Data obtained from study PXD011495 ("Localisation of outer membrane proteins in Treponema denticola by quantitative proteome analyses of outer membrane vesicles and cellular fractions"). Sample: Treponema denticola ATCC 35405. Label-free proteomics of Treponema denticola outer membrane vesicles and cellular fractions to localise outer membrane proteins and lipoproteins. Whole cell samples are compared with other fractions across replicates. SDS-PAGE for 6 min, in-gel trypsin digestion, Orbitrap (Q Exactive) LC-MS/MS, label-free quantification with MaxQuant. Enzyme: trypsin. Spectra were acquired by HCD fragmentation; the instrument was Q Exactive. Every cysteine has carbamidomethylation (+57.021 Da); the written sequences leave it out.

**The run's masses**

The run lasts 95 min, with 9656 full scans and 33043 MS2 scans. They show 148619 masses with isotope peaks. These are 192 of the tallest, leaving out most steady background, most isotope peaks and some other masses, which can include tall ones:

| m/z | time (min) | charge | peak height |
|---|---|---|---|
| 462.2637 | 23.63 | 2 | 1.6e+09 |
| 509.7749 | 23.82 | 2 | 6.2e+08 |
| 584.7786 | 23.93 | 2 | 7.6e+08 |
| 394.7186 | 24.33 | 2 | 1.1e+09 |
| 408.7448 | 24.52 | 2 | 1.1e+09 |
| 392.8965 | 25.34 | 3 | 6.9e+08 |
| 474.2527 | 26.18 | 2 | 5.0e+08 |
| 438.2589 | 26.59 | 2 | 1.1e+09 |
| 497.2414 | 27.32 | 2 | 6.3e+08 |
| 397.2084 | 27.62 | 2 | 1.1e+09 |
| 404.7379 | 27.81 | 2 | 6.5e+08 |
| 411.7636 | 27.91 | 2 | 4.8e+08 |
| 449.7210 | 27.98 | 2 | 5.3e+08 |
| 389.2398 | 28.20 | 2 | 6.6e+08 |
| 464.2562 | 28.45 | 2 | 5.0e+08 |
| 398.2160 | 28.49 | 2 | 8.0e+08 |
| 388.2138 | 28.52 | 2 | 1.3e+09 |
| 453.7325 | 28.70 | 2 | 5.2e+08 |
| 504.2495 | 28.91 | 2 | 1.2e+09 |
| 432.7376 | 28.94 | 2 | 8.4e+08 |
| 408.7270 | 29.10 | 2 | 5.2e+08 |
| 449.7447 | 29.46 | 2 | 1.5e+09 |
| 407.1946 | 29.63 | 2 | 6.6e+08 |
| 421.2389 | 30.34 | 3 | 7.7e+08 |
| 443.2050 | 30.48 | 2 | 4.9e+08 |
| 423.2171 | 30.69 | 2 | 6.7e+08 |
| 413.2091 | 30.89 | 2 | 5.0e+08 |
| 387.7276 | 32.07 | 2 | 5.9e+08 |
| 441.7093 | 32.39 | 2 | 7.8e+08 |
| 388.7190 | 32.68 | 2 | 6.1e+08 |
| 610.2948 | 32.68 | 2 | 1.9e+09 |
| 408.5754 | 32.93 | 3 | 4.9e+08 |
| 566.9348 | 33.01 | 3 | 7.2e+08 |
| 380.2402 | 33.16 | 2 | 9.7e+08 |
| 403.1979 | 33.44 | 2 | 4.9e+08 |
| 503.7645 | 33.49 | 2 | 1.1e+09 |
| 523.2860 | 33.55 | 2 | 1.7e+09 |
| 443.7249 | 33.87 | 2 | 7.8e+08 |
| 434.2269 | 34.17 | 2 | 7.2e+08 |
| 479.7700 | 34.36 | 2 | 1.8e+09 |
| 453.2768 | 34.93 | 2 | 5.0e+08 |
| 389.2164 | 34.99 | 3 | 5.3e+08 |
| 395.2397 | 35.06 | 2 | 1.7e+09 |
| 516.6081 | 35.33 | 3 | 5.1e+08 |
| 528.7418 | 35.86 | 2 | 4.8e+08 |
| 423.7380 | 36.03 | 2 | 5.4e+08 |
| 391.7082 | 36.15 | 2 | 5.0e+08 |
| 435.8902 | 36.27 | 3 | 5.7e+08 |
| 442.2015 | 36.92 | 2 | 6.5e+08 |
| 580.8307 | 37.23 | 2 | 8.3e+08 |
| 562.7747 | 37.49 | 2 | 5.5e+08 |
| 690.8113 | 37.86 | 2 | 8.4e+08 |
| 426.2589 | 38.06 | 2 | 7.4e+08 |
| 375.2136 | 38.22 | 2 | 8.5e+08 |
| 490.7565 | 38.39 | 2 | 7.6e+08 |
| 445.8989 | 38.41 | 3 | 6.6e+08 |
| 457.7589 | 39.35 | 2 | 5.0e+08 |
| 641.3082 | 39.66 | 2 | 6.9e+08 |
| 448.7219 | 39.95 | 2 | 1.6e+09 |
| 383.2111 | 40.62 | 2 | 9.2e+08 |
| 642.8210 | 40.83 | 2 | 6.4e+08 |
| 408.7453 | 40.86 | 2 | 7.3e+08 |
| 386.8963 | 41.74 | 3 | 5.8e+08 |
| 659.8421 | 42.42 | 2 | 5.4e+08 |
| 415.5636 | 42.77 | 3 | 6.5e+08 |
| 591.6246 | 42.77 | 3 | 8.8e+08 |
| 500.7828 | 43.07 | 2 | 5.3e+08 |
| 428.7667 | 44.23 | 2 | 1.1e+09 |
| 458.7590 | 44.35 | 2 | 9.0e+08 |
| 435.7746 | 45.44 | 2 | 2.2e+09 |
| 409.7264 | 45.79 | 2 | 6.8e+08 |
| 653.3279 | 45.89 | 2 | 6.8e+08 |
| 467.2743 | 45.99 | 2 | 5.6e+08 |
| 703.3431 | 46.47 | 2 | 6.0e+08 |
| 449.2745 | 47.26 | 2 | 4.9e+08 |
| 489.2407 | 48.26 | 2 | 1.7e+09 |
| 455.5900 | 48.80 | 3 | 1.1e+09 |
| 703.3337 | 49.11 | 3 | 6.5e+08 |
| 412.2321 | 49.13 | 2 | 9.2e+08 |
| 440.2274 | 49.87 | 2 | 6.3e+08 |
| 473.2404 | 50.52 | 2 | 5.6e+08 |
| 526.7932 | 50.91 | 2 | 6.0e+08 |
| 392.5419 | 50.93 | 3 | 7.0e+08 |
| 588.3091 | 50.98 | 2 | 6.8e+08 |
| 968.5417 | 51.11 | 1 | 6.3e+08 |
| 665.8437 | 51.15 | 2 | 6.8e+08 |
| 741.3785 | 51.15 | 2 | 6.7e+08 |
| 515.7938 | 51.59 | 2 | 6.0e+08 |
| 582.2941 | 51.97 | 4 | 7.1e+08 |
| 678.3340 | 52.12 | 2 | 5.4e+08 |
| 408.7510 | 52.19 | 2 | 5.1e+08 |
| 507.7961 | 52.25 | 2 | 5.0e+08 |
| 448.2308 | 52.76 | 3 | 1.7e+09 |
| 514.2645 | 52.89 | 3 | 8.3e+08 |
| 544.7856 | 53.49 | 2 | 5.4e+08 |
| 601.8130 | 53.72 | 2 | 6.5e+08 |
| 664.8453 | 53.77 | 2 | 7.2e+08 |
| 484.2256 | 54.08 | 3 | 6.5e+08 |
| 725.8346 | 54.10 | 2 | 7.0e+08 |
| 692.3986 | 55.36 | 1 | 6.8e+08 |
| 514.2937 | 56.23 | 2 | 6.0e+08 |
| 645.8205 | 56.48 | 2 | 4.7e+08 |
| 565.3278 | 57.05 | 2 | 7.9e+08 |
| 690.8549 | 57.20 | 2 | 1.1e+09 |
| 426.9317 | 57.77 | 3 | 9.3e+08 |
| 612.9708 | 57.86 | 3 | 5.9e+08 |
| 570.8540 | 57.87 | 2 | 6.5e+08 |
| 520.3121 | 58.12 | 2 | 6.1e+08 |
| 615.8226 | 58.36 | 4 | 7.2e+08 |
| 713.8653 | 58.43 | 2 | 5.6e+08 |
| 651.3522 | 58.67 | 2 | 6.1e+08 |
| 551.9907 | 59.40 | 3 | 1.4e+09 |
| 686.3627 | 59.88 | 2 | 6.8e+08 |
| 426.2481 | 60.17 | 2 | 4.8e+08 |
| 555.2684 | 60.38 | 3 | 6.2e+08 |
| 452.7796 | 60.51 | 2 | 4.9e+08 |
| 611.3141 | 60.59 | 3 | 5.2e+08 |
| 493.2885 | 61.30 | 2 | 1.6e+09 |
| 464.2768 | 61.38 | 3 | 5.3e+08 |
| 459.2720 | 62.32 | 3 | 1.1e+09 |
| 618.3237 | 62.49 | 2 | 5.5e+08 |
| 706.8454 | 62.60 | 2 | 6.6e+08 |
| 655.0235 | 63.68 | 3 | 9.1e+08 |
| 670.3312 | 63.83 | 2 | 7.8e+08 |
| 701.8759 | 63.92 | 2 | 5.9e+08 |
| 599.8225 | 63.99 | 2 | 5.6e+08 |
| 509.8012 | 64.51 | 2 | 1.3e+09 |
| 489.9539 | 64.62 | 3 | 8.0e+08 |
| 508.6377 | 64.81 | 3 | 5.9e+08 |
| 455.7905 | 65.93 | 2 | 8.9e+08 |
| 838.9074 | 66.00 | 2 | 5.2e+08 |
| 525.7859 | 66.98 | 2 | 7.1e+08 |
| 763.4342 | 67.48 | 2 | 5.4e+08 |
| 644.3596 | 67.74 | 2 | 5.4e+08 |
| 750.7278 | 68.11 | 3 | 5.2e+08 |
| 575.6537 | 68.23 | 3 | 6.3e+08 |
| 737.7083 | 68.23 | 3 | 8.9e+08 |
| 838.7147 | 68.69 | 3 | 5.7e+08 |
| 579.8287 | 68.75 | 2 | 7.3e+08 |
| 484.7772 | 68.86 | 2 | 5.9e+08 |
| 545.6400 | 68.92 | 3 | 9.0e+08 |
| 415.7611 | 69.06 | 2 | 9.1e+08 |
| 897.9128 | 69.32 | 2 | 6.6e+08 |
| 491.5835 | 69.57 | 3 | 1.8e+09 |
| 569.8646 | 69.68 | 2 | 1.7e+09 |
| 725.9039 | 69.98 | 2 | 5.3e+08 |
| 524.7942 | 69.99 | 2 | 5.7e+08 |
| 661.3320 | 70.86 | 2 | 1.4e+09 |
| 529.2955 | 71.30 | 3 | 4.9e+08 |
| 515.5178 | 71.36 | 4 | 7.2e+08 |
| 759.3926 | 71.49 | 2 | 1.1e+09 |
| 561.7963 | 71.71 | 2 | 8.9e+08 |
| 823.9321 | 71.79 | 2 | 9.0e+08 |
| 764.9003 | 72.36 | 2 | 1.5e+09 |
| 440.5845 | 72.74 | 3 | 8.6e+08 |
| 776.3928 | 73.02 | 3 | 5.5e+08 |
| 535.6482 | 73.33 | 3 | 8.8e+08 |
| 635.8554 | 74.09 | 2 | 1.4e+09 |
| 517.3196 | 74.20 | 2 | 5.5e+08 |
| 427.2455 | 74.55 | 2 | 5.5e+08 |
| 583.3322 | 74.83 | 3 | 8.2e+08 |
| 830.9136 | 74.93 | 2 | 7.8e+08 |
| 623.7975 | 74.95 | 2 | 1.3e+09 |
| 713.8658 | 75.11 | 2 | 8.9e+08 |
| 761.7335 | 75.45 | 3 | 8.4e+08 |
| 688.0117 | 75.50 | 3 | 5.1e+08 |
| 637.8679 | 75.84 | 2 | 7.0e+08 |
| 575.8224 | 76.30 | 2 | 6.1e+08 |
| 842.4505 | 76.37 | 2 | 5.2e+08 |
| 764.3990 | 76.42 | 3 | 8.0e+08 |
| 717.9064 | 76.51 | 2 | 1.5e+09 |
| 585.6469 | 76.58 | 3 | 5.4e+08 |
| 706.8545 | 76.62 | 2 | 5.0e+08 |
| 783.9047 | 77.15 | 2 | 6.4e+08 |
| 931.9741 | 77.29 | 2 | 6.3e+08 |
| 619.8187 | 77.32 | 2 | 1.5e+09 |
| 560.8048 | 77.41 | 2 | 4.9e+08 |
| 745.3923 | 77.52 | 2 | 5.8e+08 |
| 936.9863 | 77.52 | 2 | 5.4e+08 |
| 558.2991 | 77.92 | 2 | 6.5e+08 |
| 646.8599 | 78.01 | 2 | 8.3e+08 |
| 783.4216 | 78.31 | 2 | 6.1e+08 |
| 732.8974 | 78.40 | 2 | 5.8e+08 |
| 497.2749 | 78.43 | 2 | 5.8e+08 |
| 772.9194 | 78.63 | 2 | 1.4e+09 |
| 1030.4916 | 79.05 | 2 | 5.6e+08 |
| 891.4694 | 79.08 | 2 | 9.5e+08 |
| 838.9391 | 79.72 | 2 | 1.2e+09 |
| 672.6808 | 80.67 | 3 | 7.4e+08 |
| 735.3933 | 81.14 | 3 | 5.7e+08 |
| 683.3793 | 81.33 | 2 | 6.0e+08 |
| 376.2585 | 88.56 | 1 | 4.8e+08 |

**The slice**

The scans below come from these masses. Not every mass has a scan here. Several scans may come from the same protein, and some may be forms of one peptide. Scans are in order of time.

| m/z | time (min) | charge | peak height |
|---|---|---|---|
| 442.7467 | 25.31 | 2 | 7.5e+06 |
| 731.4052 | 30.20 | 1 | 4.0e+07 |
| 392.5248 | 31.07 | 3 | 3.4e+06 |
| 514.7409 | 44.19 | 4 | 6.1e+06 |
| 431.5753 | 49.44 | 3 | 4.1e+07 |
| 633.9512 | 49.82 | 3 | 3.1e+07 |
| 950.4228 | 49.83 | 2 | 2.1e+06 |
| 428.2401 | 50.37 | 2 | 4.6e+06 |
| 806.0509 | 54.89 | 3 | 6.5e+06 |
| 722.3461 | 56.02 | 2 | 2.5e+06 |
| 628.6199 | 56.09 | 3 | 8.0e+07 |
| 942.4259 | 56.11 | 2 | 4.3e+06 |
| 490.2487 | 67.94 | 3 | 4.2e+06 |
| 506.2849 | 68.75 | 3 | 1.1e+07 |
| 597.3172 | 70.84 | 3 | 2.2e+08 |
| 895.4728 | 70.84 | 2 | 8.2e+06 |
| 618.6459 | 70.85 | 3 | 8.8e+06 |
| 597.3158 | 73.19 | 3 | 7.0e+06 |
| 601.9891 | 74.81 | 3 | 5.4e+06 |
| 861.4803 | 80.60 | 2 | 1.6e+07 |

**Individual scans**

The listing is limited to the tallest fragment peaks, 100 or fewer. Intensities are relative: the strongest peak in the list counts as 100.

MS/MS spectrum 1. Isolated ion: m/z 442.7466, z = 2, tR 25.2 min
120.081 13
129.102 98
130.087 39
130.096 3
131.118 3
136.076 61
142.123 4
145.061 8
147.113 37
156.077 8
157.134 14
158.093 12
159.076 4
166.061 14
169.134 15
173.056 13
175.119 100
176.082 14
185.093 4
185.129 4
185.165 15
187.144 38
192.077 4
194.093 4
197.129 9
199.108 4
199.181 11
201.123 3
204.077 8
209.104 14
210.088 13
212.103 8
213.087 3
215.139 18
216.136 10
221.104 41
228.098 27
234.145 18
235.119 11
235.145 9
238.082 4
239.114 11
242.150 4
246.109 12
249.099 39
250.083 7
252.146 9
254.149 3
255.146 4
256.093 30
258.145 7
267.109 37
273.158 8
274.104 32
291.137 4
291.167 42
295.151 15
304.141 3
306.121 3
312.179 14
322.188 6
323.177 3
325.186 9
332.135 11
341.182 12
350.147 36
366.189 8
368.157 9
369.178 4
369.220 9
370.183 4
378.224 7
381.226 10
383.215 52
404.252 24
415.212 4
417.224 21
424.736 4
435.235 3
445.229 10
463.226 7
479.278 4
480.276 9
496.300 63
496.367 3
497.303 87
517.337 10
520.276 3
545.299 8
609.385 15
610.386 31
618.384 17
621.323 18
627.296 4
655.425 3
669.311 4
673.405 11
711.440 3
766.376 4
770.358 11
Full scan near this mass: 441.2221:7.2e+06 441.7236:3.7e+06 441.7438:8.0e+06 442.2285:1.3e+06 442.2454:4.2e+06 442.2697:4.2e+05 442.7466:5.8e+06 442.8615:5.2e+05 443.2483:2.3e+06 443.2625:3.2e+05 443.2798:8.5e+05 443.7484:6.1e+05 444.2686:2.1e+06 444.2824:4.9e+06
Peak identities: 147.113 is y_1 +K; 234.145 is y_2 +S; 291.167 is y_3 +G; 404.252 is y_4 +I; 517.337 is y_5 +L; 618.384 is y_6 +T; 378.224 is y_7++ +H; 267.109 is b_2 +EH; 368.157 is b_3 +T; 129.102 is y_1-H2O; 130.087 is y_1-NH3; 216.136 is y_2-H2O; 273.158 is y_3-H2O; 369.220 is y_7-H2O++; 249.099 is b_2-H2O; 350.147 is b_3-H2O; 463.226 is b_4-H2O; 239.114 is a_2; 258.145 is internal IGS
Peptide: EHTLIGSK (99%)
From: ABC transporter, ATP-binding/permease protein (TDE_0819, Q73PI0)

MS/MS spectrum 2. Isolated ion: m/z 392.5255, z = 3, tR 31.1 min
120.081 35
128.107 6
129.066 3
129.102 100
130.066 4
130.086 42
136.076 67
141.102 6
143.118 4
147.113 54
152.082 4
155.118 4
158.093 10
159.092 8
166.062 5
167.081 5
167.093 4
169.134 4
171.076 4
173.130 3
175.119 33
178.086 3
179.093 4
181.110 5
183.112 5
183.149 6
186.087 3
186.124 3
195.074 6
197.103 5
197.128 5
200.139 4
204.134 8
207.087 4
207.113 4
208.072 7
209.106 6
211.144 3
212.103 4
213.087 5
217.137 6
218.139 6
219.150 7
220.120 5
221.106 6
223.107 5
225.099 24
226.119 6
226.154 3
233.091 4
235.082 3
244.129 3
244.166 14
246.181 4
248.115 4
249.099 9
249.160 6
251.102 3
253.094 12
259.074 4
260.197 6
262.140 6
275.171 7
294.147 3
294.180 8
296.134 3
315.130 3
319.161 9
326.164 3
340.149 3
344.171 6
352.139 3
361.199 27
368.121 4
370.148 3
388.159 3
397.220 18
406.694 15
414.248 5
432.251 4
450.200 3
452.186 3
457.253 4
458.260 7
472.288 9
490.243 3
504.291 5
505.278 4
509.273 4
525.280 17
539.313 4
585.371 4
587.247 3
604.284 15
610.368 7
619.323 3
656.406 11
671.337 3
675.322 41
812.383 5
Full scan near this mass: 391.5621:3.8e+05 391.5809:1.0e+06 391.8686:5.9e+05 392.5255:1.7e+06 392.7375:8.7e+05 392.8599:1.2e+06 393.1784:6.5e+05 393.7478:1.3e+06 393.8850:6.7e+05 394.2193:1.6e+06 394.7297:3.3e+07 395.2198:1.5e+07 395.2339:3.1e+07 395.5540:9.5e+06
Peak identities: 175.119 is y_1 +R; 361.199 is y_2 +W; 490.243 is y_3 +E; 604.284 is y_4 +N; 675.322 is y_5 +A; 812.383 is y_6 +H; 406.694 is y_6++; 158.093 is y_1-NH3; 344.171 is y_2-NH3; 249.160 is a_2; 296.134 is internal SHA; 315.130 is internal ANE; 388.159 is internal YSH; 452.186 is internal HANE; 136.076 is immonium Y; 159.092 is immonium W
Peptide: LYSHANEWR (99%)
From: ABC transporter, ATP-binding/permease protein (TDE_0819, Q73PI0)

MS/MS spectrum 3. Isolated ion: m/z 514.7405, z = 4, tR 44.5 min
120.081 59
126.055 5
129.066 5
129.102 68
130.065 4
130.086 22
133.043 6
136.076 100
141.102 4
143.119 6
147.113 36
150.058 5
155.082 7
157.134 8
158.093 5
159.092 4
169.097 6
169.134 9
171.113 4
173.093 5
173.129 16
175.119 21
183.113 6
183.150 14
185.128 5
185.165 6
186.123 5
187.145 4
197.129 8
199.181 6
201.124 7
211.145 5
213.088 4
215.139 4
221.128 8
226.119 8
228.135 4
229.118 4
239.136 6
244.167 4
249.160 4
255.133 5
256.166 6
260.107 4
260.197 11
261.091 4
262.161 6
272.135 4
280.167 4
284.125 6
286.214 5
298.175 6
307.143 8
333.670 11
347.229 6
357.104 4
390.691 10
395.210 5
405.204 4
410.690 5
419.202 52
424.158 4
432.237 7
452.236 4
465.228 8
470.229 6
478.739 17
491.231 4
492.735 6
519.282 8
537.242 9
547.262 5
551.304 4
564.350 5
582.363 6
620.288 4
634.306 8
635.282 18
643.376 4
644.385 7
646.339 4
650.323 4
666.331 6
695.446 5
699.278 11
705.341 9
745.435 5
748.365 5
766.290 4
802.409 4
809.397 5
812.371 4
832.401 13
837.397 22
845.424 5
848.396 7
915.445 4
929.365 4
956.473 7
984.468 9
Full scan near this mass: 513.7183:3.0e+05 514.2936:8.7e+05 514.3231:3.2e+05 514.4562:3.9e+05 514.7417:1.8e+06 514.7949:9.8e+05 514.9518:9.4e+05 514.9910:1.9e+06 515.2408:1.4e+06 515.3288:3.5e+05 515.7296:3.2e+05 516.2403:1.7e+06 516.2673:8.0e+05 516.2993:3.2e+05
Peak identities: 147.113 is y_1 +K; 699.278 is y_6; 812.371 is y_7 +L; 395.210 is b_3 +RTH; 452.236 is b_4 +G; 551.304 is b_5 +V; 666.331 is b_6 +D; 333.670 is b_6++; 390.691 is b_7++ +N; 837.397 is b_8 +G; 419.202 is b_8++; 984.468 is b_9 +F; 492.735 is b_9++; 129.102 is y_1-H2O; 130.086 is y_1-NH3; 491.231 is y_4-CH4SO; 635.282 is y_6-CH4SO; 748.365 is y_7-CH4SO; 845.424 is y_8-CH4SO; 410.690 is b_8-NH3++; 809.397 is a_8; 956.473 is a_9; 120.081 is immonium F; 133.043 is immonium C(cam); 136.076 is immonium Y
Peptide: RTHGVDNGFYPLGSCTM(ox)K (99%)
From: Probable glycine dehydrogenase (decarboxylating) subunit 2 (gcvPB, P62031)

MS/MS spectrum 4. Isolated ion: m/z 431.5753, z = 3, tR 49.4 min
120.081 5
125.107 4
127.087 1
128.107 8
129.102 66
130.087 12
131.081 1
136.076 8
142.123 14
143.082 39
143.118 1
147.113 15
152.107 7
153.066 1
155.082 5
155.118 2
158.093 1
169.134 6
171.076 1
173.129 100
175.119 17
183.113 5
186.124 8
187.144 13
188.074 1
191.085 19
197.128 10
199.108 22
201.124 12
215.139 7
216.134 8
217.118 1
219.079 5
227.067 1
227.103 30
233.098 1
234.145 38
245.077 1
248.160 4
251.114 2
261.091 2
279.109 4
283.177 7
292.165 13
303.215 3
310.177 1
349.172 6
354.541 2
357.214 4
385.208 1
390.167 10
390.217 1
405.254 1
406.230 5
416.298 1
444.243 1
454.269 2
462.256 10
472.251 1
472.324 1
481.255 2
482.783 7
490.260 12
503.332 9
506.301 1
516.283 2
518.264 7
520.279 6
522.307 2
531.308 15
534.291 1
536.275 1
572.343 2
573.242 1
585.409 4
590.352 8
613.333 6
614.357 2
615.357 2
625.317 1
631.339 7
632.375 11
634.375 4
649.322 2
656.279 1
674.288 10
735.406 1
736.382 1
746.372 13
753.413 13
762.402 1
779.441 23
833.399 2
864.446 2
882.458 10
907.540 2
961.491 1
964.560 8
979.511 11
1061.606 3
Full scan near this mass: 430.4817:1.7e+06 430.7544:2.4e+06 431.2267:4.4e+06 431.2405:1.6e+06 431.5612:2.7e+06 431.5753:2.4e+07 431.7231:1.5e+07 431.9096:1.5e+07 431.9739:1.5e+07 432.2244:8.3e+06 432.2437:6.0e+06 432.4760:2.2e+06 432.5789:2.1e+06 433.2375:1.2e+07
Peak identities: 147.113 is y_1 +K; 234.145 is y_2 +S; 349.172 is y_3 +D; 462.256 is y_4 +L; 590.352 is y_5 +K; 753.413 is y_6 +Y; 882.458 is y_7 +E; 979.511 is y_8 +P; 490.260 is y_8++; 215.139 is b_2 +LT; 129.102 is y_1-H2O; 130.087 is y_1-NH3; 216.134 is y_2-H2O; 217.118 is y_2-NH3; 444.243 is y_4-H2O; 572.343 is y_5-H2O; 735.406 is y_6-H2O; 736.382 is y_6-NH3; 864.446 is y_7-H2O; 961.491 is y_8-H2O; 481.255 is y_8-H2O++; 197.128 is b_2-H2O; 187.144 is a_2; 357.214 is internal KLD; 390.167 is internal PEY; 518.264 is internal PEYK; 520.279 is internal YKLD; 534.291 is internal EYKL; 746.372 is internal PEYKLD; 136.076 is immonium Y
Peptide: LTVPEYKLDSK (99%)
From: Probable glycine dehydrogenase (decarboxylating) subunit 2 (gcvPB, P62031)

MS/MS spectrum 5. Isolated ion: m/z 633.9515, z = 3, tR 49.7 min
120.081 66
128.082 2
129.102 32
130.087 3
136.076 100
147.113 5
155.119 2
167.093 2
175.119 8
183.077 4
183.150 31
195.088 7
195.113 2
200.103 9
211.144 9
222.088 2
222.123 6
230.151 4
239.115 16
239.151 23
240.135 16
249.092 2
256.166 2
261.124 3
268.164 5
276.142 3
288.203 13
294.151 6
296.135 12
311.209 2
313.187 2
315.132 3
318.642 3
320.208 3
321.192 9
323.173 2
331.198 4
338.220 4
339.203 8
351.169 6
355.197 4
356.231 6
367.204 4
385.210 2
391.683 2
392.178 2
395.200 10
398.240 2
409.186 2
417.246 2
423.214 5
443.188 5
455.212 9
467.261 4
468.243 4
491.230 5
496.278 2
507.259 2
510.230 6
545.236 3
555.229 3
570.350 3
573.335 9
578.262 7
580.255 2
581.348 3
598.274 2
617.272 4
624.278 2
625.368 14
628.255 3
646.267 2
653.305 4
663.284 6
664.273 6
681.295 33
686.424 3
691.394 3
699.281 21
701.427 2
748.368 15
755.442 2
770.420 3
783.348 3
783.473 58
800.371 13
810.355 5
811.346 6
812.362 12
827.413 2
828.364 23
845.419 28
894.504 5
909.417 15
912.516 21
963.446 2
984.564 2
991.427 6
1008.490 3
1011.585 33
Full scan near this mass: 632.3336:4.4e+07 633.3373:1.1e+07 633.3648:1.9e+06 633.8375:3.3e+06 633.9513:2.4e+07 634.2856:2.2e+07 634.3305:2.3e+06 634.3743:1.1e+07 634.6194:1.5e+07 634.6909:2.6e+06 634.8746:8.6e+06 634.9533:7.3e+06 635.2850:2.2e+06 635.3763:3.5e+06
Relative to scan 3, this peptide measures about 156.10 Da lighter. Recurring here: scan 3's y_1, y_6 and y_7. Moved by the same mass: that scan's b_3 to 239.115 (b_2 here), b_4 to 296.135 (b_3 here), b_5 to 395.200 (b_4 here), b_6 to 510.230 (b_5 here), b_8 to 681.295 (b_7 here).
Peak identities: 147.113 is y_1 +K; 294.151 is y_2 +M(ox); 555.229 is y_4 +CT; 699.281 is y_6 +GS; 812.362 is y_7 +L; 909.417 is y_8 +P; 455.212 is y_8++; 239.115 is b_2 +TH; 296.135 is b_3 +G; 395.200 is b_4 +V; 510.230 is b_5 +D; 624.278 is b_6 +N; 681.295 is b_7 +G; 828.364 is b_8 +F; 991.427 is b_9 +Y; 129.102 is y_1-H2O; 130.087 is y_1-NH3; 230.151 is y_2-CH4SO; 331.198 is y_3-CH4SO; 491.230 is y_4-CH4SO; 578.262 is y_5-CH4SO; 748.368 is y_7-CH4SO; 845.419 is y_8-CH4SO; 423.214 is y_8-CH4SO++; 663.284 is b_7-H2O; 664.273 is b_7-NH3; 810.355 is b_8-H2O; 811.346 is b_8-NH3; 653.305 is a_7; 800.371 is a_8; 167.093 is internal HG-CO; 183.150 is internal PL-CO; 195.088 is internal HG; 211.144 is internal PL; 249.092 is internal TM(ox); 261.124 is internal YP; 268.164 is internal PLG; 355.197 is internal PLGS; 409.186 is internal HGVD; 120.081 is immonium F; 136.076 is immonium Y
Peptide: THGVDNGFYPLGSCTM(ox)K (99%)
From: Probable glycine dehydrogenase (decarboxylating) subunit 2 (gcvPB, P62031)
Probable second peptide in the scan: QKVEPLGVELR (2+, m/z 634.37): 175.119 is y_1; 288.203 is y_2; 356.231 is b_3; 417.246 is y_3; 573.335 is y_5; 686.424 is y_6; 783.473 is y_7; 912.516 is y_8; 1011.585 is y_9

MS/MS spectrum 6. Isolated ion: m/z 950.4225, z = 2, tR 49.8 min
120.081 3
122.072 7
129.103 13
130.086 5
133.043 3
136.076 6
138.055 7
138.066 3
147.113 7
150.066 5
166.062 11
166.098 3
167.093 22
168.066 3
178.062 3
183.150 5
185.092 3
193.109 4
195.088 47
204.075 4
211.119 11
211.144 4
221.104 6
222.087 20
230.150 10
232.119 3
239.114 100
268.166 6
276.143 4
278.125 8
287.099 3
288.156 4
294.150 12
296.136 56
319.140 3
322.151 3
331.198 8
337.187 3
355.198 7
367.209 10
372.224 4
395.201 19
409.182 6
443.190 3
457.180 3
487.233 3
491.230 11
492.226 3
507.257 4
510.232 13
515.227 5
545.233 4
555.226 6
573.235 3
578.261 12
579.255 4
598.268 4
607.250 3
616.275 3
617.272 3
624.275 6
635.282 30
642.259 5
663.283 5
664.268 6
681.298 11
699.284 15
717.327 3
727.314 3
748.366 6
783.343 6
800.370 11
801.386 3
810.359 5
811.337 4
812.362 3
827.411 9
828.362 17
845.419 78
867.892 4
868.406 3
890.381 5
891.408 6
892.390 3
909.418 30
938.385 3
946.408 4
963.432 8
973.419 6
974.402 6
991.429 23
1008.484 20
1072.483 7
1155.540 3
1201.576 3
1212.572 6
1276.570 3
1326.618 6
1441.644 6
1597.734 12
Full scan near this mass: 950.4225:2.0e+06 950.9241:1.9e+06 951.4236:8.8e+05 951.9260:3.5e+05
The same neutral mass as scan 5, in a different charge state and at about the same time. Recurring here: that scan's b_8, b_9, y_1, y_2, y_4, y_6, y_7 and y_8.
Peak identities: 147.113 is y_1 +K; 294.150 is y_2 +M(ox); 555.226 is y_4 +CT; 642.259 is y_5 +S; 699.284 is y_6 +G; 812.362 is y_7 +L; 909.418 is y_8 +P; 1072.483 is y_9 +Y; 1276.570 is y_11 +GF; 239.114 is b_2 +TH; 296.136 is b_3 +G; 395.201 is b_4 +V; 510.232 is b_5 +D; 624.275 is b_6 +N; 681.298 is b_7 +G; 828.362 is b_8 +F; 991.429 is b_9 +Y; 1201.576 is b_11 +PL; 129.103 is y_1-H2O; 130.086 is y_1-NH3; 230.150 is y_2-CH4SO; 331.198 is y_3-CH4SO; 491.230 is y_4-CH4SO; 578.261 is y_5-CH4SO; 635.282 is y_6-CH4SO; 748.366 is y_7-CH4SO; 845.419 is y_8-CH4SO; 891.408 is y_8-H2O; 892.390 is y_8-NH3; 1008.484 is y_9-CH4SO; 1212.572 is y_11-CH4SO; 1326.618 is y_12-CH4SO; 1441.644 is y_13-CH4SO; 1597.734 is y_15-CH4SO; 221.104 is b_2-H2O; 278.125 is b_3-H2O; 492.226 is b_5-H2O; 607.250 is b_6-NH3; 663.283 is b_7-H2O; 664.268 is b_7-NH3; 810.359 is b_8-H2O; 811.337 is b_8-NH3; 973.419 is b_9-H2O; 974.402 is b_9-NH3; 211.119 is a_2; 367.209 is a_4; 800.370 is a_8; 963.432 is a_9; 167.093 is internal HG-CO; 183.150 is internal PL-CO; 195.088 is internal HG; 211.144 is internal PL; 268.166 is internal PLG; 287.099 is internal DNG; 319.140 is internal NGF; 355.198 is internal PLGS; 409.182 is internal HGVD; 515.227 is internal PLGSC; 616.275 is internal PLGSCT; 120.081 is immonium F; 133.043 is immonium C(cam); 136.076 is immonium Y
Peptide: THGVDNGFYPLGSCTM(ox)K (99%)
From: Probable glycine dehydrogenase (decarboxylating) subunit 2 (gcvPB, P62031)

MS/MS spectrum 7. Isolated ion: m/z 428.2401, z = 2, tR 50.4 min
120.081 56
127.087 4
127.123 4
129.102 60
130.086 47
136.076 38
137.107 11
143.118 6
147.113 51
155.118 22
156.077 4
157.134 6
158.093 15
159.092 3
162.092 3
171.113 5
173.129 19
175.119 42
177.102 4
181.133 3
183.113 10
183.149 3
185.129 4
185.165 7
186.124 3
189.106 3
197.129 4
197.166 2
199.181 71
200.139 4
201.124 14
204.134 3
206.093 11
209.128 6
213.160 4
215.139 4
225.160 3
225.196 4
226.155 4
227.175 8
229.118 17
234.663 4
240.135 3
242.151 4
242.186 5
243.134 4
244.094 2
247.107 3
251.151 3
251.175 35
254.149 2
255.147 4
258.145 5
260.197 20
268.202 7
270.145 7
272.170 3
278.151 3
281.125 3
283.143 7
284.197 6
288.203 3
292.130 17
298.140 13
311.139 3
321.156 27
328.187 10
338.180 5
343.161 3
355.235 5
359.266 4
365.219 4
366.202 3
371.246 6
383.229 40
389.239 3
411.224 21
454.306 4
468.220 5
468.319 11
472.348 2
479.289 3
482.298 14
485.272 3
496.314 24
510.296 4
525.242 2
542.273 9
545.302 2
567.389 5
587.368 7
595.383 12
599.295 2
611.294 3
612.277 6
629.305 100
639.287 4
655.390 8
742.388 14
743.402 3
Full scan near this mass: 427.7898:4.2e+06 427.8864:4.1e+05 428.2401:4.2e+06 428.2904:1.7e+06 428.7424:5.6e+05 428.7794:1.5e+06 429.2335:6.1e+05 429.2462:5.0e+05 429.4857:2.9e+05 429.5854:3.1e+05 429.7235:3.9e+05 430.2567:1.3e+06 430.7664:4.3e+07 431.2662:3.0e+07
Peak identities: 175.119 is y_1 +R; 338.180 is y_2 +Y; 542.273 is y_4 +GF; 629.305 is y_5 +S; 742.388 is y_6 +I; 227.175 is b_2 +LI; 158.093 is y_1-NH3; 321.156 is y_2-NH3; 468.220 is y_3-NH3; 525.242 is y_4-NH3; 611.294 is y_5-H2O; 612.277 is y_5-NH3; 199.181 is a_2; 240.135 is internal ISG-H2O; 258.145 is internal ISG; 292.130 is internal SGF; 120.081 is immonium F; 136.076 is immonium Y
Peptide: LISGFYR (80%) / something unlisted (20%)
From: ABC transporter, ATP-binding/permease protein (TDE_0819, Q73PI0), if the peptide is right

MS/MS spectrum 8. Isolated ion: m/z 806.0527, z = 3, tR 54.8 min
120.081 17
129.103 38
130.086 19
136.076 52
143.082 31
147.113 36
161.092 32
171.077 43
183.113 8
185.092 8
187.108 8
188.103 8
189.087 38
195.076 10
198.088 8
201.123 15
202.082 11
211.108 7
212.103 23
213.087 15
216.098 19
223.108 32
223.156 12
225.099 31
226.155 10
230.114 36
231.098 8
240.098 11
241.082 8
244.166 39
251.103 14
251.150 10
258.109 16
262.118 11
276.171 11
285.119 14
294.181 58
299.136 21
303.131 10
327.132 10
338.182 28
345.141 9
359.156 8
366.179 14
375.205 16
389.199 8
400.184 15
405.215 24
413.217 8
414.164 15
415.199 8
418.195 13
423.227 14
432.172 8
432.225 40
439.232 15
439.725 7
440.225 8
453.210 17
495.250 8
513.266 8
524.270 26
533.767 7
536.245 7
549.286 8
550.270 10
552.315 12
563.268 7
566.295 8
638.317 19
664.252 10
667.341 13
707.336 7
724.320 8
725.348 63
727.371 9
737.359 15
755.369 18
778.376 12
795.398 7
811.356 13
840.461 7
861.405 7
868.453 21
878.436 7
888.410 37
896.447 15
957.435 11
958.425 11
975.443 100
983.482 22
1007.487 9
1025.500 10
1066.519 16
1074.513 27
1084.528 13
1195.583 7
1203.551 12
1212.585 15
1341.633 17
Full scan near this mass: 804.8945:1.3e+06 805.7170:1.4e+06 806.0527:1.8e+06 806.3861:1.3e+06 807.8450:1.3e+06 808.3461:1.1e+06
Peak identities: 147.113 is y_1 +K; 294.181 is y_2 +F; 423.227 is y_3 +E; 524.270 is y_4 +T; 638.317 is y_5 +N; 725.348 is y_6 +S; 888.410 is y_7 +Y; 975.443 is y_8 +S; 1074.513 is y_9 +V; 1203.551 is y_10 +E; 189.087 is b_2 +ST; 418.195 is b_4 +QT; 755.369 is b_7 +LSH; 868.453 is b_8 +I; 983.482 is b_9 +D; 1084.528 is b_10 +T; 1212.585 is b_11 +Q; 1341.633 is b_12 +E; 129.103 is y_1-H2O; 130.086 is y_1-NH3; 276.171 is y_2-H2O; 405.215 is y_3-H2O; 707.336 is y_6-H2O; 957.435 is y_8-H2O; 958.425 is y_8-NH3; 171.077 is b_2-H2O; 299.136 is b_3-H2O; 400.184 is b_4-H2O; 513.266 is b_5-H2O; 737.359 is b_7-H2O; 1066.519 is b_10-H2O; 533.767 is b_10-H2O++; 161.092 is a_2; 727.371 is a_7; 840.461 is a_8; 183.113 is internal LS-H2O; 187.108 is internal VS; 188.103 is internal NT-CO; 198.088 is internal NT-H2O; 201.123 is internal LS; 202.082 is internal SN; 212.103 is internal TQ-H2O; 213.087 is internal TE-H2O; 216.098 is internal NT; 223.108 is internal SY-CO; 223.156 is internal HI-CO; 225.099 is internal SH; 230.114 is internal TQ; 231.098 is internal TE; 240.098 is internal QE-H2O; 251.103 is internal SY; 251.150 is internal HI; 258.109 is internal QE; 285.119 is internal SNT-H2O; 303.131 is internal SNT; 327.132 is internal DTQ-H2O; 338.182 is internal LSH; 345.141 is internal DTQ; 359.156 is internal TQE; 366.179 is internal HID; 432.172 is internal SNTE; 439.232 is internal TLSH; 453.210 is internal SHID; 120.081 is immonium F; 136.076 is immonium Y
Peptide: STQTLSHIDTQEVSYSNTEFK at M+1 (99%)
From: Segregation and condensation protein A (scpA, Q73PC6)

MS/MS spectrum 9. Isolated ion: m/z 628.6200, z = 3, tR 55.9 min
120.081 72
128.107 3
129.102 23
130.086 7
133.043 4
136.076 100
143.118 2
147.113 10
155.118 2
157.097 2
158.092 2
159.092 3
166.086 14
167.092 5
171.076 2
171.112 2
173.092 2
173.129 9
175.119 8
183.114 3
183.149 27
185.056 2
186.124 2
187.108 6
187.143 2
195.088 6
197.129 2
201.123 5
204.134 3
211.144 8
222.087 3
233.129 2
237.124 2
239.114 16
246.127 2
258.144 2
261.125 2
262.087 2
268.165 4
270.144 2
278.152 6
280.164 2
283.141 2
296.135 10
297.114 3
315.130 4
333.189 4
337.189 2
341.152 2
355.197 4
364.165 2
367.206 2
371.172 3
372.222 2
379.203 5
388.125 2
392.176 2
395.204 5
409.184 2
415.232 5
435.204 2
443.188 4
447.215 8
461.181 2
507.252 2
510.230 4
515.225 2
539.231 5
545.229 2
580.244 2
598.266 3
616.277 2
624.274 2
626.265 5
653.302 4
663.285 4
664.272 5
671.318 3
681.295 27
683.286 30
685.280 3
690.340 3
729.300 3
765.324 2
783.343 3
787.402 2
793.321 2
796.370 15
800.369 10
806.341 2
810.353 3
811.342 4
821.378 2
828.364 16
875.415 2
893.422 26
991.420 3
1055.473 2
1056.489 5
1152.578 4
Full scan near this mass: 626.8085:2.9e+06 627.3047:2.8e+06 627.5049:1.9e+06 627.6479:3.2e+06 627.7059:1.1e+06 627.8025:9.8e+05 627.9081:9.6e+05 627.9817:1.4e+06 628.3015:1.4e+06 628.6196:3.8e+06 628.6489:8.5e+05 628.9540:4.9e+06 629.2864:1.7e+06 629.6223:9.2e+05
Compared with scan 6, this peptide measures about 15.99 Da lighter. Recurring here: scan 6's b_3, b_4, b_5, b_6, b_7, b_8, b_9 and y_1. Shifted by that mass: that scan's y_2 to 278.152, y_4 to 539.231, y_5 to 626.265, y_6 to 683.286, y_7 to 796.370.
Peak identities: 147.113 is y_1 +K; 278.152 is y_2 +M; 379.203 is y_3 +T; 539.231 is y_4 +C; 626.265 is y_5 +S; 683.286 is y_6 +G; 796.370 is y_7 +L; 893.422 is y_8 +P; 447.215 is y_8++; 1056.489 is y_9 +Y; 239.114 is b_2 +TH; 296.135 is b_3 +G; 395.204 is b_4 +V; 510.230 is b_5 +D; 624.274 is b_6 +N; 681.295 is b_7 +G; 341.152 is b_7++; 828.364 is b_8 +F; 991.420 is b_9 +Y; 129.102 is y_1-H2O; 130.086 is y_1-NH3; 261.125 is y_2-NH3; 875.415 is y_8-H2O; 663.285 is b_7-H2O; 664.272 is b_7-NH3; 810.353 is b_8-H2O; 811.342 is b_8-NH3; 367.206 is a_4; 653.302 is a_7; 800.369 is a_8; 143.118 is internal LG-CO; 157.097 is internal GV; 167.092 is internal HG-CO; 171.112 is internal LG; 183.149 is internal PL-CO; 195.088 is internal HG; 211.144 is internal PL; 258.144 is internal LGS; 262.087 is internal CT; 268.165 is internal PLG; 355.197 is internal PLGS; 409.184 is internal HGVD; 515.225 is internal PLGSC; 616.277 is internal PLGSCT; 120.081 is immonium F; 133.043 is immonium C(cam); 136.076 is immonium Y
Peptide: THGVDNGFYPLGSCTMK (99%)
From: Probable glycine dehydrogenase (decarboxylating) subunit 2 (gcvPB, P62031)

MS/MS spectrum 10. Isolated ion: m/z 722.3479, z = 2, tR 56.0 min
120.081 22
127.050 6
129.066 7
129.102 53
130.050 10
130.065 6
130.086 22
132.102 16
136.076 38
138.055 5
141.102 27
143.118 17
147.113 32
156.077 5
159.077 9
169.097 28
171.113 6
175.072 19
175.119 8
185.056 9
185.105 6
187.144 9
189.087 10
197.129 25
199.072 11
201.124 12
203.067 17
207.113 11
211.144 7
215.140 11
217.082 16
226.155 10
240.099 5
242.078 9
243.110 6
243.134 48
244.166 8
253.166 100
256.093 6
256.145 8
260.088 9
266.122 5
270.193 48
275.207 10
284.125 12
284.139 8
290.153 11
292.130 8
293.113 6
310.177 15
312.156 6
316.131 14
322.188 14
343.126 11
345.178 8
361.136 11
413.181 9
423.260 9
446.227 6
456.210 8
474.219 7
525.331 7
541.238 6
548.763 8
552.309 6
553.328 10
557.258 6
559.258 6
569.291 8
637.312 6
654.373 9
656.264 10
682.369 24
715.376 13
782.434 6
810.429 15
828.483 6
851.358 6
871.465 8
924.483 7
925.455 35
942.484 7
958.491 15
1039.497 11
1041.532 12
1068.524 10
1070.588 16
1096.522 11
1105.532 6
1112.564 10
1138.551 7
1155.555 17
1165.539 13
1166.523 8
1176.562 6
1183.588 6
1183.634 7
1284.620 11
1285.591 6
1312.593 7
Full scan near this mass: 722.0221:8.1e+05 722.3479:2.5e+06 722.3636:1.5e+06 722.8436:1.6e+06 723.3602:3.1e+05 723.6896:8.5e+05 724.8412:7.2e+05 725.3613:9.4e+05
Peak identities: 132.102 is y_1 +L; 270.193 is b_2 +IR; 553.328 is b_4 +PW; 682.369 is b_5 +E; 810.429 is b_6 +Q; 925.455 is b_7 +D; 1039.497 is b_8 +N; 1096.522 is b_9 +G; 548.763 is b_9++; 1312.593 is b_11 +SE; 243.134 is y_2-H2O; 253.166 is b_2-NH3; 1165.539 is b_10-H2O; 1166.523 is b_10-NH3; 525.331 is a_4; 654.373 is a_5; 782.434 is a_6; 1068.524 is a_9; 413.181 is internal PWE; 541.238 is internal PWEQ; 656.264 is internal PWEQD
Peptide: IRPWEQDNGSEL (99%)
From: Segregation and condensation protein A (scpA, Q73PC6)

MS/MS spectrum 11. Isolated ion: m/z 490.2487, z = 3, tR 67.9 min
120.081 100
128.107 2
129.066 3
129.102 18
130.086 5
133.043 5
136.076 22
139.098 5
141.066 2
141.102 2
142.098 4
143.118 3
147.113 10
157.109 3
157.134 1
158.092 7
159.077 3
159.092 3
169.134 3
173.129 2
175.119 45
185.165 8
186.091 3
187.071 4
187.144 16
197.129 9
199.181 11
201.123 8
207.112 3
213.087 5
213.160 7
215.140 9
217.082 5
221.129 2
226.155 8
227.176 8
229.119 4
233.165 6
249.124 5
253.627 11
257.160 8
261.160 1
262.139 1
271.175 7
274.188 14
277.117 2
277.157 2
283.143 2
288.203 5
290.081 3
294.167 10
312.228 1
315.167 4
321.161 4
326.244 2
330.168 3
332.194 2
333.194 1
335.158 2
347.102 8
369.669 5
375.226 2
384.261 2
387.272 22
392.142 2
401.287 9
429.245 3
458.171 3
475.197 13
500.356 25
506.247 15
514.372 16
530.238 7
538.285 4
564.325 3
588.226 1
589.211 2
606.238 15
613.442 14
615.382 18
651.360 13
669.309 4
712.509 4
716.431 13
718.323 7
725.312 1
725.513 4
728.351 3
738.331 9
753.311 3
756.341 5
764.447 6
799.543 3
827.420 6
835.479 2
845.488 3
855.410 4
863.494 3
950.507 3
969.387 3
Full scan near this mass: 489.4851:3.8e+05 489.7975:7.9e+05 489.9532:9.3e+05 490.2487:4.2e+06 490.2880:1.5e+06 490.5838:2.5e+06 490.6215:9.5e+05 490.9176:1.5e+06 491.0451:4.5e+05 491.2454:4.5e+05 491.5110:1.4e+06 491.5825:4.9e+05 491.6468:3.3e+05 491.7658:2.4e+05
Peak identities: 175.119 is y_1 +R; 274.188 is y_2 +V; 387.272 is y_3 +I; 500.356 is y_4 +L; 615.382 is y_5 +D; 716.431 is y_6 +T; 863.494 is y_7 +F; 315.167 is b_3 +KGE; 475.197 is b_4 +C; 606.238 is b_5 +M; 753.311 is b_6 +F; 969.387 is b_8 +TD; 157.109 is y_1-H2O; 158.092 is y_1-NH3; 257.160 is y_2-NH3; 845.488 is y_7-H2O; 458.171 is b_4-NH3; 588.226 is b_5-H2O; 589.211 is b_5-NH3; 725.312 is a_6; 159.077 is internal GE-CO; 185.165 is internal IV-CO; 187.071 is internal GE; 199.181 is internal LI-CO; 201.123 is internal DL-CO; 213.160 is internal IV; 217.082 is internal TD; 221.129 is internal FT-CO; 227.176 is internal LI; 229.119 is internal DL; 249.124 is internal FT; 290.081 is internal EC; 326.244 is internal LIV; 330.168 is internal TDL; 347.102 is internal GEC; 120.081 is immonium F; 133.043 is immonium C(cam)
Peptide: KGECMFTDLIVR (99%)
From: Segregation and condensation protein A (scpA, Q73PC6)

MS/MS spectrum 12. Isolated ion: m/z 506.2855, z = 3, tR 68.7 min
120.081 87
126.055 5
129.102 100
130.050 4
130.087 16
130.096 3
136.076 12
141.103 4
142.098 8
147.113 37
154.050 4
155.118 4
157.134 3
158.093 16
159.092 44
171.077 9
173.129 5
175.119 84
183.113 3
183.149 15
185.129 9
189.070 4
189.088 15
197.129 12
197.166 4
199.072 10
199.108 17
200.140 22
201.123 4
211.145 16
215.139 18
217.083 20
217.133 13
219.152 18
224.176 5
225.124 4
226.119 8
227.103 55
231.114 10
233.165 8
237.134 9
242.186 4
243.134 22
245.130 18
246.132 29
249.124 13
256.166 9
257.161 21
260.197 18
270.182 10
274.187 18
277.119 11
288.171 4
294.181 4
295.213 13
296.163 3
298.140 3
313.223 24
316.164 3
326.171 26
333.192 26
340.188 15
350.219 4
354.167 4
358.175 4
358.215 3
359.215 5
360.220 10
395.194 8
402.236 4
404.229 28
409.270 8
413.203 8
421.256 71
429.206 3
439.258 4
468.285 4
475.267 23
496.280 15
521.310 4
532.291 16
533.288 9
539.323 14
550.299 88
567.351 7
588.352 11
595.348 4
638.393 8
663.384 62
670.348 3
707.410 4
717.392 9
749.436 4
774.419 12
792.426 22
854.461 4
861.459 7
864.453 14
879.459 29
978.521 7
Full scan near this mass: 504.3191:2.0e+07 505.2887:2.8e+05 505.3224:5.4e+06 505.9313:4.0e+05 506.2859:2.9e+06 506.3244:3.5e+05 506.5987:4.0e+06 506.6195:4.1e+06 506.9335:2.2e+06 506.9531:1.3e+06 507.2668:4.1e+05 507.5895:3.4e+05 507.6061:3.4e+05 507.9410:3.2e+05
Peak identities: 175.119 is y_1 +R; 274.187 is y_2 +V; 421.256 is y_3 +F; 550.299 is y_4 +E; 663.384 is y_5 +L; 792.426 is y_6 +E; 879.459 is y_7 +S; 978.521 is y_8 +V; 200.140 is b_2 +AK; 313.223 is b_3 +L; 539.323 is b_5 +PE; 638.393 is b_6 +V; 854.461 is b_8 +SE; 158.093 is y_1-NH3; 257.161 is y_2-NH3; 404.229 is y_3-NH3; 532.291 is y_4-H2O; 774.419 is y_6-H2O; 183.113 is b_2-NH3; 295.213 is b_3-H2O; 197.129 is b_4-NH3++; 521.310 is b_5-H2O; 707.410 is b_7-H2O; 475.267 is b_9-H2O++; 183.149 is internal LP-CO; 189.088 is internal SE-CO; 199.072 is internal SE-H2O; 199.108 is internal PE-CO; 211.145 is internal LP; 215.139 is internal EL-CO; 217.083 is internal SE; 225.124 is internal EL-H2O; 227.103 is internal PE; 242.186 is internal KL; 243.134 is internal EL; 249.124 is internal EF-CO; 277.119 is internal EF; 326.171 is internal PEV; 340.188 is internal LPE; 413.203 is internal PEVS; 439.258 is internal LPEV; 468.285 is internal KLPE; 120.081 is immonium F
Peptide: AKLPEVSELEFVR (99%)
From: Probable glycine dehydrogenase (decarboxylating) subunit 2 (gcvPB, P62031)

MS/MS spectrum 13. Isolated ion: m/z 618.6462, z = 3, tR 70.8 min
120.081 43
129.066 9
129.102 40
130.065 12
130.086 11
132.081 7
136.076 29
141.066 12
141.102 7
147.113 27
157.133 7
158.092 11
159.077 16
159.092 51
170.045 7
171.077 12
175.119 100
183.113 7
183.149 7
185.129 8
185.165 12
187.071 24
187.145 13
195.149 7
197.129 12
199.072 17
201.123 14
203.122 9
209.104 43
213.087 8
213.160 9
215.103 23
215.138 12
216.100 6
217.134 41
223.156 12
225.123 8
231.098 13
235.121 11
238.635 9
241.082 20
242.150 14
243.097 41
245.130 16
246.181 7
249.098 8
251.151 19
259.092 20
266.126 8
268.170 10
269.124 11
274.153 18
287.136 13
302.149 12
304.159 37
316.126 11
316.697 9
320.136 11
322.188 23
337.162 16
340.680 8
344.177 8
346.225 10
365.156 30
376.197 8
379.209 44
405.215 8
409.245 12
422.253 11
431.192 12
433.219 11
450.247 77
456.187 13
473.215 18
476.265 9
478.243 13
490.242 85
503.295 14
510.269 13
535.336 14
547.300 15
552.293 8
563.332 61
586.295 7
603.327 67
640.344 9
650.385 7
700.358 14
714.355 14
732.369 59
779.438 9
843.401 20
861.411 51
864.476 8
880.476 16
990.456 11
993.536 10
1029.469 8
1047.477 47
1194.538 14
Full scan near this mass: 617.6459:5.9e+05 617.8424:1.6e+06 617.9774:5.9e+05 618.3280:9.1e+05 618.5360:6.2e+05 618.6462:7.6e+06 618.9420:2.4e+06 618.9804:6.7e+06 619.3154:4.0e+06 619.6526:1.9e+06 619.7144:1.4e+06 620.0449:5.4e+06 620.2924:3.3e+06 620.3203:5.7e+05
Peak identities: 175.119 is y_1 +R; 304.159 is y_2 +E; 490.242 is y_3 +W; 603.327 is y_4 +L; 732.369 is y_5 +E; 861.411 is y_6 +E; 990.456 is y_7 +E; 1047.477 is y_8 +G; 1194.538 is y_9 +F; 242.150 is b_2 +IQ; 379.209 is b_3 +H; 450.247 is b_4 +A; 563.332 is b_5 +L; 864.476 is b_8 +PFG; 158.092 is y_1-NH3; 287.136 is y_2-NH3; 473.215 is y_3-NH3; 586.295 is y_4-NH3; 714.355 is y_5-H2O; 843.401 is y_6-H2O; 1029.469 is y_8-H2O; 225.123 is b_2-NH3; 433.219 is b_4-NH3; 422.253 is a_4; 535.336 is a_5; 157.133 is internal AL-CO; 159.077 is internal GE-CO; 185.129 is internal AL; 187.071 is internal GE; 209.104 is internal HA; 217.134 is internal PF-CO; 231.098 is internal EE-CO; 241.082 is internal EE-H2O; 245.130 is internal PF; 259.092 is internal EE; 266.126 is internal QH; 302.149 is internal PFG; 322.188 is internal HAL; 337.162 is internal QHA; 431.192 is internal PFGE; 120.081 is immonium F; 159.092 is immonium W
Peptide: IQHALPFGEEELWER (99%)
From: Segregation and condensation protein A (scpA, Q73PC6)

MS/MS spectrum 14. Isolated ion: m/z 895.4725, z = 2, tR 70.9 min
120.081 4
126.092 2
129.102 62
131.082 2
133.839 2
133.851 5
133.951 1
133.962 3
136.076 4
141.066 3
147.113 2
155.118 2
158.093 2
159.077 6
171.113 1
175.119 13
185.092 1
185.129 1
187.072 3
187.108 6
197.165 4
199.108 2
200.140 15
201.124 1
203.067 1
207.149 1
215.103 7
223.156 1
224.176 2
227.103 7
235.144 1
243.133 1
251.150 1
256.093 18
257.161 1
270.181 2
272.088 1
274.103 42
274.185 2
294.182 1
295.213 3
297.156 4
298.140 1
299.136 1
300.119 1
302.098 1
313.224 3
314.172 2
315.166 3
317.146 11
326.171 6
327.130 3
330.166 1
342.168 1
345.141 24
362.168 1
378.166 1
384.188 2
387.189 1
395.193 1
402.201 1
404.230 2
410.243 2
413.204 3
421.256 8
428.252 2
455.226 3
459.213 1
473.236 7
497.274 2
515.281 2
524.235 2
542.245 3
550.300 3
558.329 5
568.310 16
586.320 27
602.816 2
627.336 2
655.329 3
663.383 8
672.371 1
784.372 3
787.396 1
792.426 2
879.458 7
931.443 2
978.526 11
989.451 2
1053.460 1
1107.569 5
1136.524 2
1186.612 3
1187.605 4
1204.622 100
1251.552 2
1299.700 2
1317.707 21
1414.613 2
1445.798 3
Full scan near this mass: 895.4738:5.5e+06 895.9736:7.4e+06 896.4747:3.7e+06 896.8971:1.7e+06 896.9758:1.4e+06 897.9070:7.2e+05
Against scan 12, the neutral mass is about 273.10 Da heavier. Shared peaks include scan 12's y_1, y_2, y_3, y_4, y_5, y_6, y_7 and y_8. Shifted by that mass: that scan's b_2 to 473.236 (b_5 here), b_3 to 586.320 (b_6 here).
Peak identities: 175.119 is y_1 +R; 274.185 is y_2 +V; 421.256 is y_3 +F; 550.300 is y_4 +E; 663.383 is y_5 +L; 792.426 is y_6 +E; 879.458 is y_7 +S; 978.526 is y_8 +V; 1107.569 is y_9 +E; 1204.622 is y_10 +P; 602.816 is y_10++; 1317.707 is y_11 +L; 1445.798 is y_12 +K; 159.077 is b_2 +AS; 274.103 is b_3 +D; 345.141 is b_4 +A; 473.236 is b_5 +K; 586.320 is b_6 +L; 158.093 is y_1-NH3; 257.161 is y_2-NH3; 404.230 is y_3-NH3; 1186.612 is y_10-H2O; 1187.605 is y_10-NH3; 1299.700 is y_11-H2O; 141.066 is b_2-H2O; 256.093 is b_3-H2O; 327.130 is b_4-H2O; 455.226 is b_5-H2O; 568.310 is b_6-H2O; 131.082 is a_2; 317.146 is a_4; 558.329 is a_6; 187.072 is internal DA; 187.108 is internal VS; 199.108 is internal PE-CO; 200.140 is internal AK; 203.067 is internal SD; 227.103 is internal PE; 243.133 is internal EL; 313.224 is internal AKL; 315.166 is internal DAK; 326.171 is internal PEV; 330.166 is internal SEL; 402.201 is internal SDAK; 413.204 is internal PEVS; 428.252 is internal DAKL; 542.245 is internal PEVSE; 655.329 is internal PEVSEL; 120.081 is immonium F
Peptide: ASDAKLPEVSELEFVR (99%)
From: Probable glycine dehydrogenase (decarboxylating) subunit 2 (gcvPB, P62031)

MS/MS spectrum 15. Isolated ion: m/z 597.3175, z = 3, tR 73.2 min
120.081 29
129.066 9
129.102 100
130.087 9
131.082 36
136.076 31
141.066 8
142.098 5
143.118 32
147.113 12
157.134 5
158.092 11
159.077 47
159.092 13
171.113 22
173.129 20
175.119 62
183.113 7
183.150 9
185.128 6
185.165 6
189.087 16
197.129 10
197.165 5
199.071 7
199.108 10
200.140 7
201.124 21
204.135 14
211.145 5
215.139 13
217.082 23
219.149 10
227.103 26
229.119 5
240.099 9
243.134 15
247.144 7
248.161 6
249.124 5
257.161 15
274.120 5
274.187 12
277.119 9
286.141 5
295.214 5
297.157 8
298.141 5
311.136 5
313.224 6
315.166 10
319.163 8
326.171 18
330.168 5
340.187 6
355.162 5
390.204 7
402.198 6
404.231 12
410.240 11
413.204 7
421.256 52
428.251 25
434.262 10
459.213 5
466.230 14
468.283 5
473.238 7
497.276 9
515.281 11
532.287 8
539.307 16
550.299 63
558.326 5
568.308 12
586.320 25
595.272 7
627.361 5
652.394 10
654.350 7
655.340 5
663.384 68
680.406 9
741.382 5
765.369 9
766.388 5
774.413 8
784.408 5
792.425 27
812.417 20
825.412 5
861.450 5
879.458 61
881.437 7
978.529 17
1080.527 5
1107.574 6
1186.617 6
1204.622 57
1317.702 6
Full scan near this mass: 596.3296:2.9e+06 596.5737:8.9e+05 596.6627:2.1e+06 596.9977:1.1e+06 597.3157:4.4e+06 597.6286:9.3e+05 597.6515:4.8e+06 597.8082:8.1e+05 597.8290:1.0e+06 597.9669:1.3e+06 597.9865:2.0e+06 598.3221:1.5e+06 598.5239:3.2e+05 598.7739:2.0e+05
The same neutral mass as scan 14, at another charge, but 2 min later. The peaks in common include that scan's y_4, y_5, y_6, y_7, y_8, y_9, y_10 and y_11.
Peak identities: 175.119 is y_1 +R; 274.187 is y_2 +V; 421.256 is y_3 +F; 550.299 is y_4 +E; 663.384 is y_5 +L; 792.425 is y_6 +E; 879.458 is y_7 +S; 978.529 is y_8 +V; 1107.574 is y_9 +E; 1204.622 is y_10 +P; 1317.702 is y_11 +L; 159.077 is b_2 +AS; 473.238 is b_5 +DAK; 586.320 is b_6 +L; 812.417 is b_8 +PE; 158.092 is y_1-NH3; 257.161 is y_2-NH3; 404.231 is y_3-NH3; 532.287 is y_4-H2O; 774.413 is y_6-H2O; 861.450 is y_7-H2O; 1186.617 is y_10-H2O; 141.066 is b_2-H2O; 568.308 is b_6-H2O; 131.082 is a_2; 558.326 is a_6; 183.150 is internal LP-CO; 189.087 is internal SE-CO; 199.071 is internal SE-H2O; 199.108 is internal PE-CO; 200.140 is internal AK; 201.124 is internal EV-CO; 211.145 is internal LP; 215.139 is internal EL-CO; 217.082 is internal SE; 219.149 is internal FV-CO; 227.103 is internal PE; 229.119 is internal EV; 243.134 is internal EL; 247.144 is internal FV; 249.124 is internal EF-CO; 277.119 is internal EF; 313.224 is internal AKL; 315.166 is internal DAK; 326.171 is internal PEV; 330.168 is internal SEL; 340.187 is internal LPE; 390.204 is internal LEF; 402.198 is internal SDAK; 413.204 is internal PEVS; 428.251 is internal DAKL; 459.213 is internal SELE; 468.283 is internal KLPE; 120.081 is immonium F
Peptide: ASDAKLPEVSELEFVR (99%)
From: Probable glycine dehydrogenase (decarboxylating) subunit 2 (gcvPB, P62031)

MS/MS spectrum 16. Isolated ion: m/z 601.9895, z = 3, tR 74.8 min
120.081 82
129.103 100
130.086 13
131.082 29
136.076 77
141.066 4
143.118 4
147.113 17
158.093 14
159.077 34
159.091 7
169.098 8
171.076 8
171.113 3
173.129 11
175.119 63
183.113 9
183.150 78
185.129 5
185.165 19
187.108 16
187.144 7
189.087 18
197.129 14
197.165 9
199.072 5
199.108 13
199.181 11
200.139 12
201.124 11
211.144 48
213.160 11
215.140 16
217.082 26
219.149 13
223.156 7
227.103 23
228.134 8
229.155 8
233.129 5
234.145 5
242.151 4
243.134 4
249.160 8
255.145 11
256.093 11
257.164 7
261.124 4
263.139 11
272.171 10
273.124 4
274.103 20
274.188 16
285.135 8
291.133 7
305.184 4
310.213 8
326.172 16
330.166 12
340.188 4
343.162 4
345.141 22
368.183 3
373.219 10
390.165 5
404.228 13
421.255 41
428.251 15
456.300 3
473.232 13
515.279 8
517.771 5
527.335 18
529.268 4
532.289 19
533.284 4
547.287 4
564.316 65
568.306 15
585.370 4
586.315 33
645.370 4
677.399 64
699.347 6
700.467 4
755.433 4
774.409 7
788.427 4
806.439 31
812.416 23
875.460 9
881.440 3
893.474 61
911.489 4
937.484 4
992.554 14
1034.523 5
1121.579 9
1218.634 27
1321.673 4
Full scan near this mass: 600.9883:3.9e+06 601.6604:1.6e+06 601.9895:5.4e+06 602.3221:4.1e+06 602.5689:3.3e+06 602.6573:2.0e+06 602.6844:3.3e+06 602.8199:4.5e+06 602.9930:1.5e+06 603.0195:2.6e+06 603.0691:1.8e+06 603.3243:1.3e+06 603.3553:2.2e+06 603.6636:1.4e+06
Compared with scan 15, the neutral mass is about 14.02 Da heavier. Shared peaks include that scan's b_2, b_5, b_6, b_8, y_1, y_2 and y_3. Shifted by that mass: that scan's y_4 to 564.316, y_5 to 677.399, y_6 to 806.439, y_7 to 893.474, y_8 to 992.554.
Peak identities: 175.119 is y_1 +R; 274.188 is y_2 +V; 421.255 is y_3 +F; 564.316 is y_4 +E(me); 677.399 is y_5 +L; 806.439 is y_6 +E; 893.474 is y_7 +S; 992.554 is y_8 +V; 1121.579 is y_9 +E; 1218.634 is y_10 +P; 159.077 is b_2 +AS; 274.103 is b_3 +D; 345.141 is b_4 +A; 473.232 is b_5 +K; 586.315 is b_6 +L; 812.416 is b_8 +PE; 911.489 is b_9 +V; 158.093 is y_1-NH3; 257.164 is y_2-NH3; 404.228 is y_3-NH3; 547.287 is y_4-NH3; 788.427 is y_6-H2O; 875.460 is y_7-H2O; 141.066 is b_2-H2O; 256.093 is b_3-H2O; 568.306 is b_6-H2O; 131.082 is a_2; 169.098 is internal VS-H2O; 183.150 is internal LP-CO; 187.108 is internal VS; 189.087 is internal SE-CO; 199.072 is internal SE-H2O; 199.108 is internal PE-CO; 200.139 is internal AK; 211.144 is internal LP; 215.140 is internal EL-CO; 217.082 is internal SE; 227.103 is internal PE; 243.134 is internal EL; 263.139 is internal E(me)F-CO; 273.124 is internal E(me)F-H2O; 291.133 is internal E(me)F; 326.172 is internal PEV; 330.166 is internal SEL; 340.188 is internal LPE; 428.251 is internal DAKL; 120.081 is immonium F
Peptide: ASDAKLPEVSELE(me)FVR (90%)
From: Probable glycine dehydrogenase (decarboxylating) subunit 2 (gcvPB, P62031)

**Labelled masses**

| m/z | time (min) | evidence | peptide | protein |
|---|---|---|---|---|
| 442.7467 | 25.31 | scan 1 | EHTLIGSK | ABC transporter, ATP-binding/permease protein (Q73PI0) |
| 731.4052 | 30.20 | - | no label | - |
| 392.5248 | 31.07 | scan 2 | LYSHANEWR | ABC transporter, ATP-binding/permease protein (Q73PI0) |
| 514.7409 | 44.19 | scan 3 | RTHGVDNGFYPLGSCTM(ox)K | gcvPB |
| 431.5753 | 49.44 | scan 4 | LTVPEYKLDSK | gcvPB |
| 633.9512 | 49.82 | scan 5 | THGVDNGFYPLGSCTM(ox)K | gcvPB |
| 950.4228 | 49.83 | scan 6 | THGVDNGFYPLGSCTM(ox)K | gcvPB |
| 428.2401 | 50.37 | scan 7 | LISGFYR (uncertain) | ABC transporter, ATP-binding/permease protein (Q73PI0), if the peptide is right |
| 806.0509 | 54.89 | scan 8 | STQTLSHIDTQEVSYSNTEFK at M+1 | scpA |
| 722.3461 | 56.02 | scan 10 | IRPWEQDNGSEL | scpA |
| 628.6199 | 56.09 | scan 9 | THGVDNGFYPLGSCTMK | gcvPB |
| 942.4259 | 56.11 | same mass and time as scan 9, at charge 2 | THGVDNGFYPLGSCTMK | gcvPB |
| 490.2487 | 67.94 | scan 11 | KGECMFTDLIVR | scpA |
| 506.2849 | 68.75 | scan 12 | AKLPEVSELEFVR | gcvPB |
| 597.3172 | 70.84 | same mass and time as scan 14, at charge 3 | ASDAKLPEVSELEFVR | gcvPB |
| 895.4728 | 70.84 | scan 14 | ASDAKLPEVSELEFVR | gcvPB |
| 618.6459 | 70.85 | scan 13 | IQHALPFGEEELWER | scpA |
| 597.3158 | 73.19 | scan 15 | ASDAKLPEVSELEFVR | gcvPB |
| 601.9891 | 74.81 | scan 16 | ASDAKLPEVSELE(me)FVR | gcvPB |
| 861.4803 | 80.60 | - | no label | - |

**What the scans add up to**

- Scans 1 and 2: 2 peptides of ABC transporter, ATP-binding/permease protein (TDE_0819, Q73PI0). These scans cover residues 461-468 and 569-577 of its 578 residues. Scan 7 may belong here too.
- Scans 3, 4, 5, 6, 9, 12, 14, 15 and 16: 5 peptides of Probable glycine dehydrogenase (decarboxylating) subunit 2 (gcvPB, P62031). These scans cover residues 20-30, 34-49 and 57-74 of its 482 residues.
- Scans 8, 10, 11 and 13: 4 peptides of Segregation and condensation protein A (scpA, Q73PC6). These scans cover residues 2-22, 141-155, 200-211 and 247-258 of its 258 residues.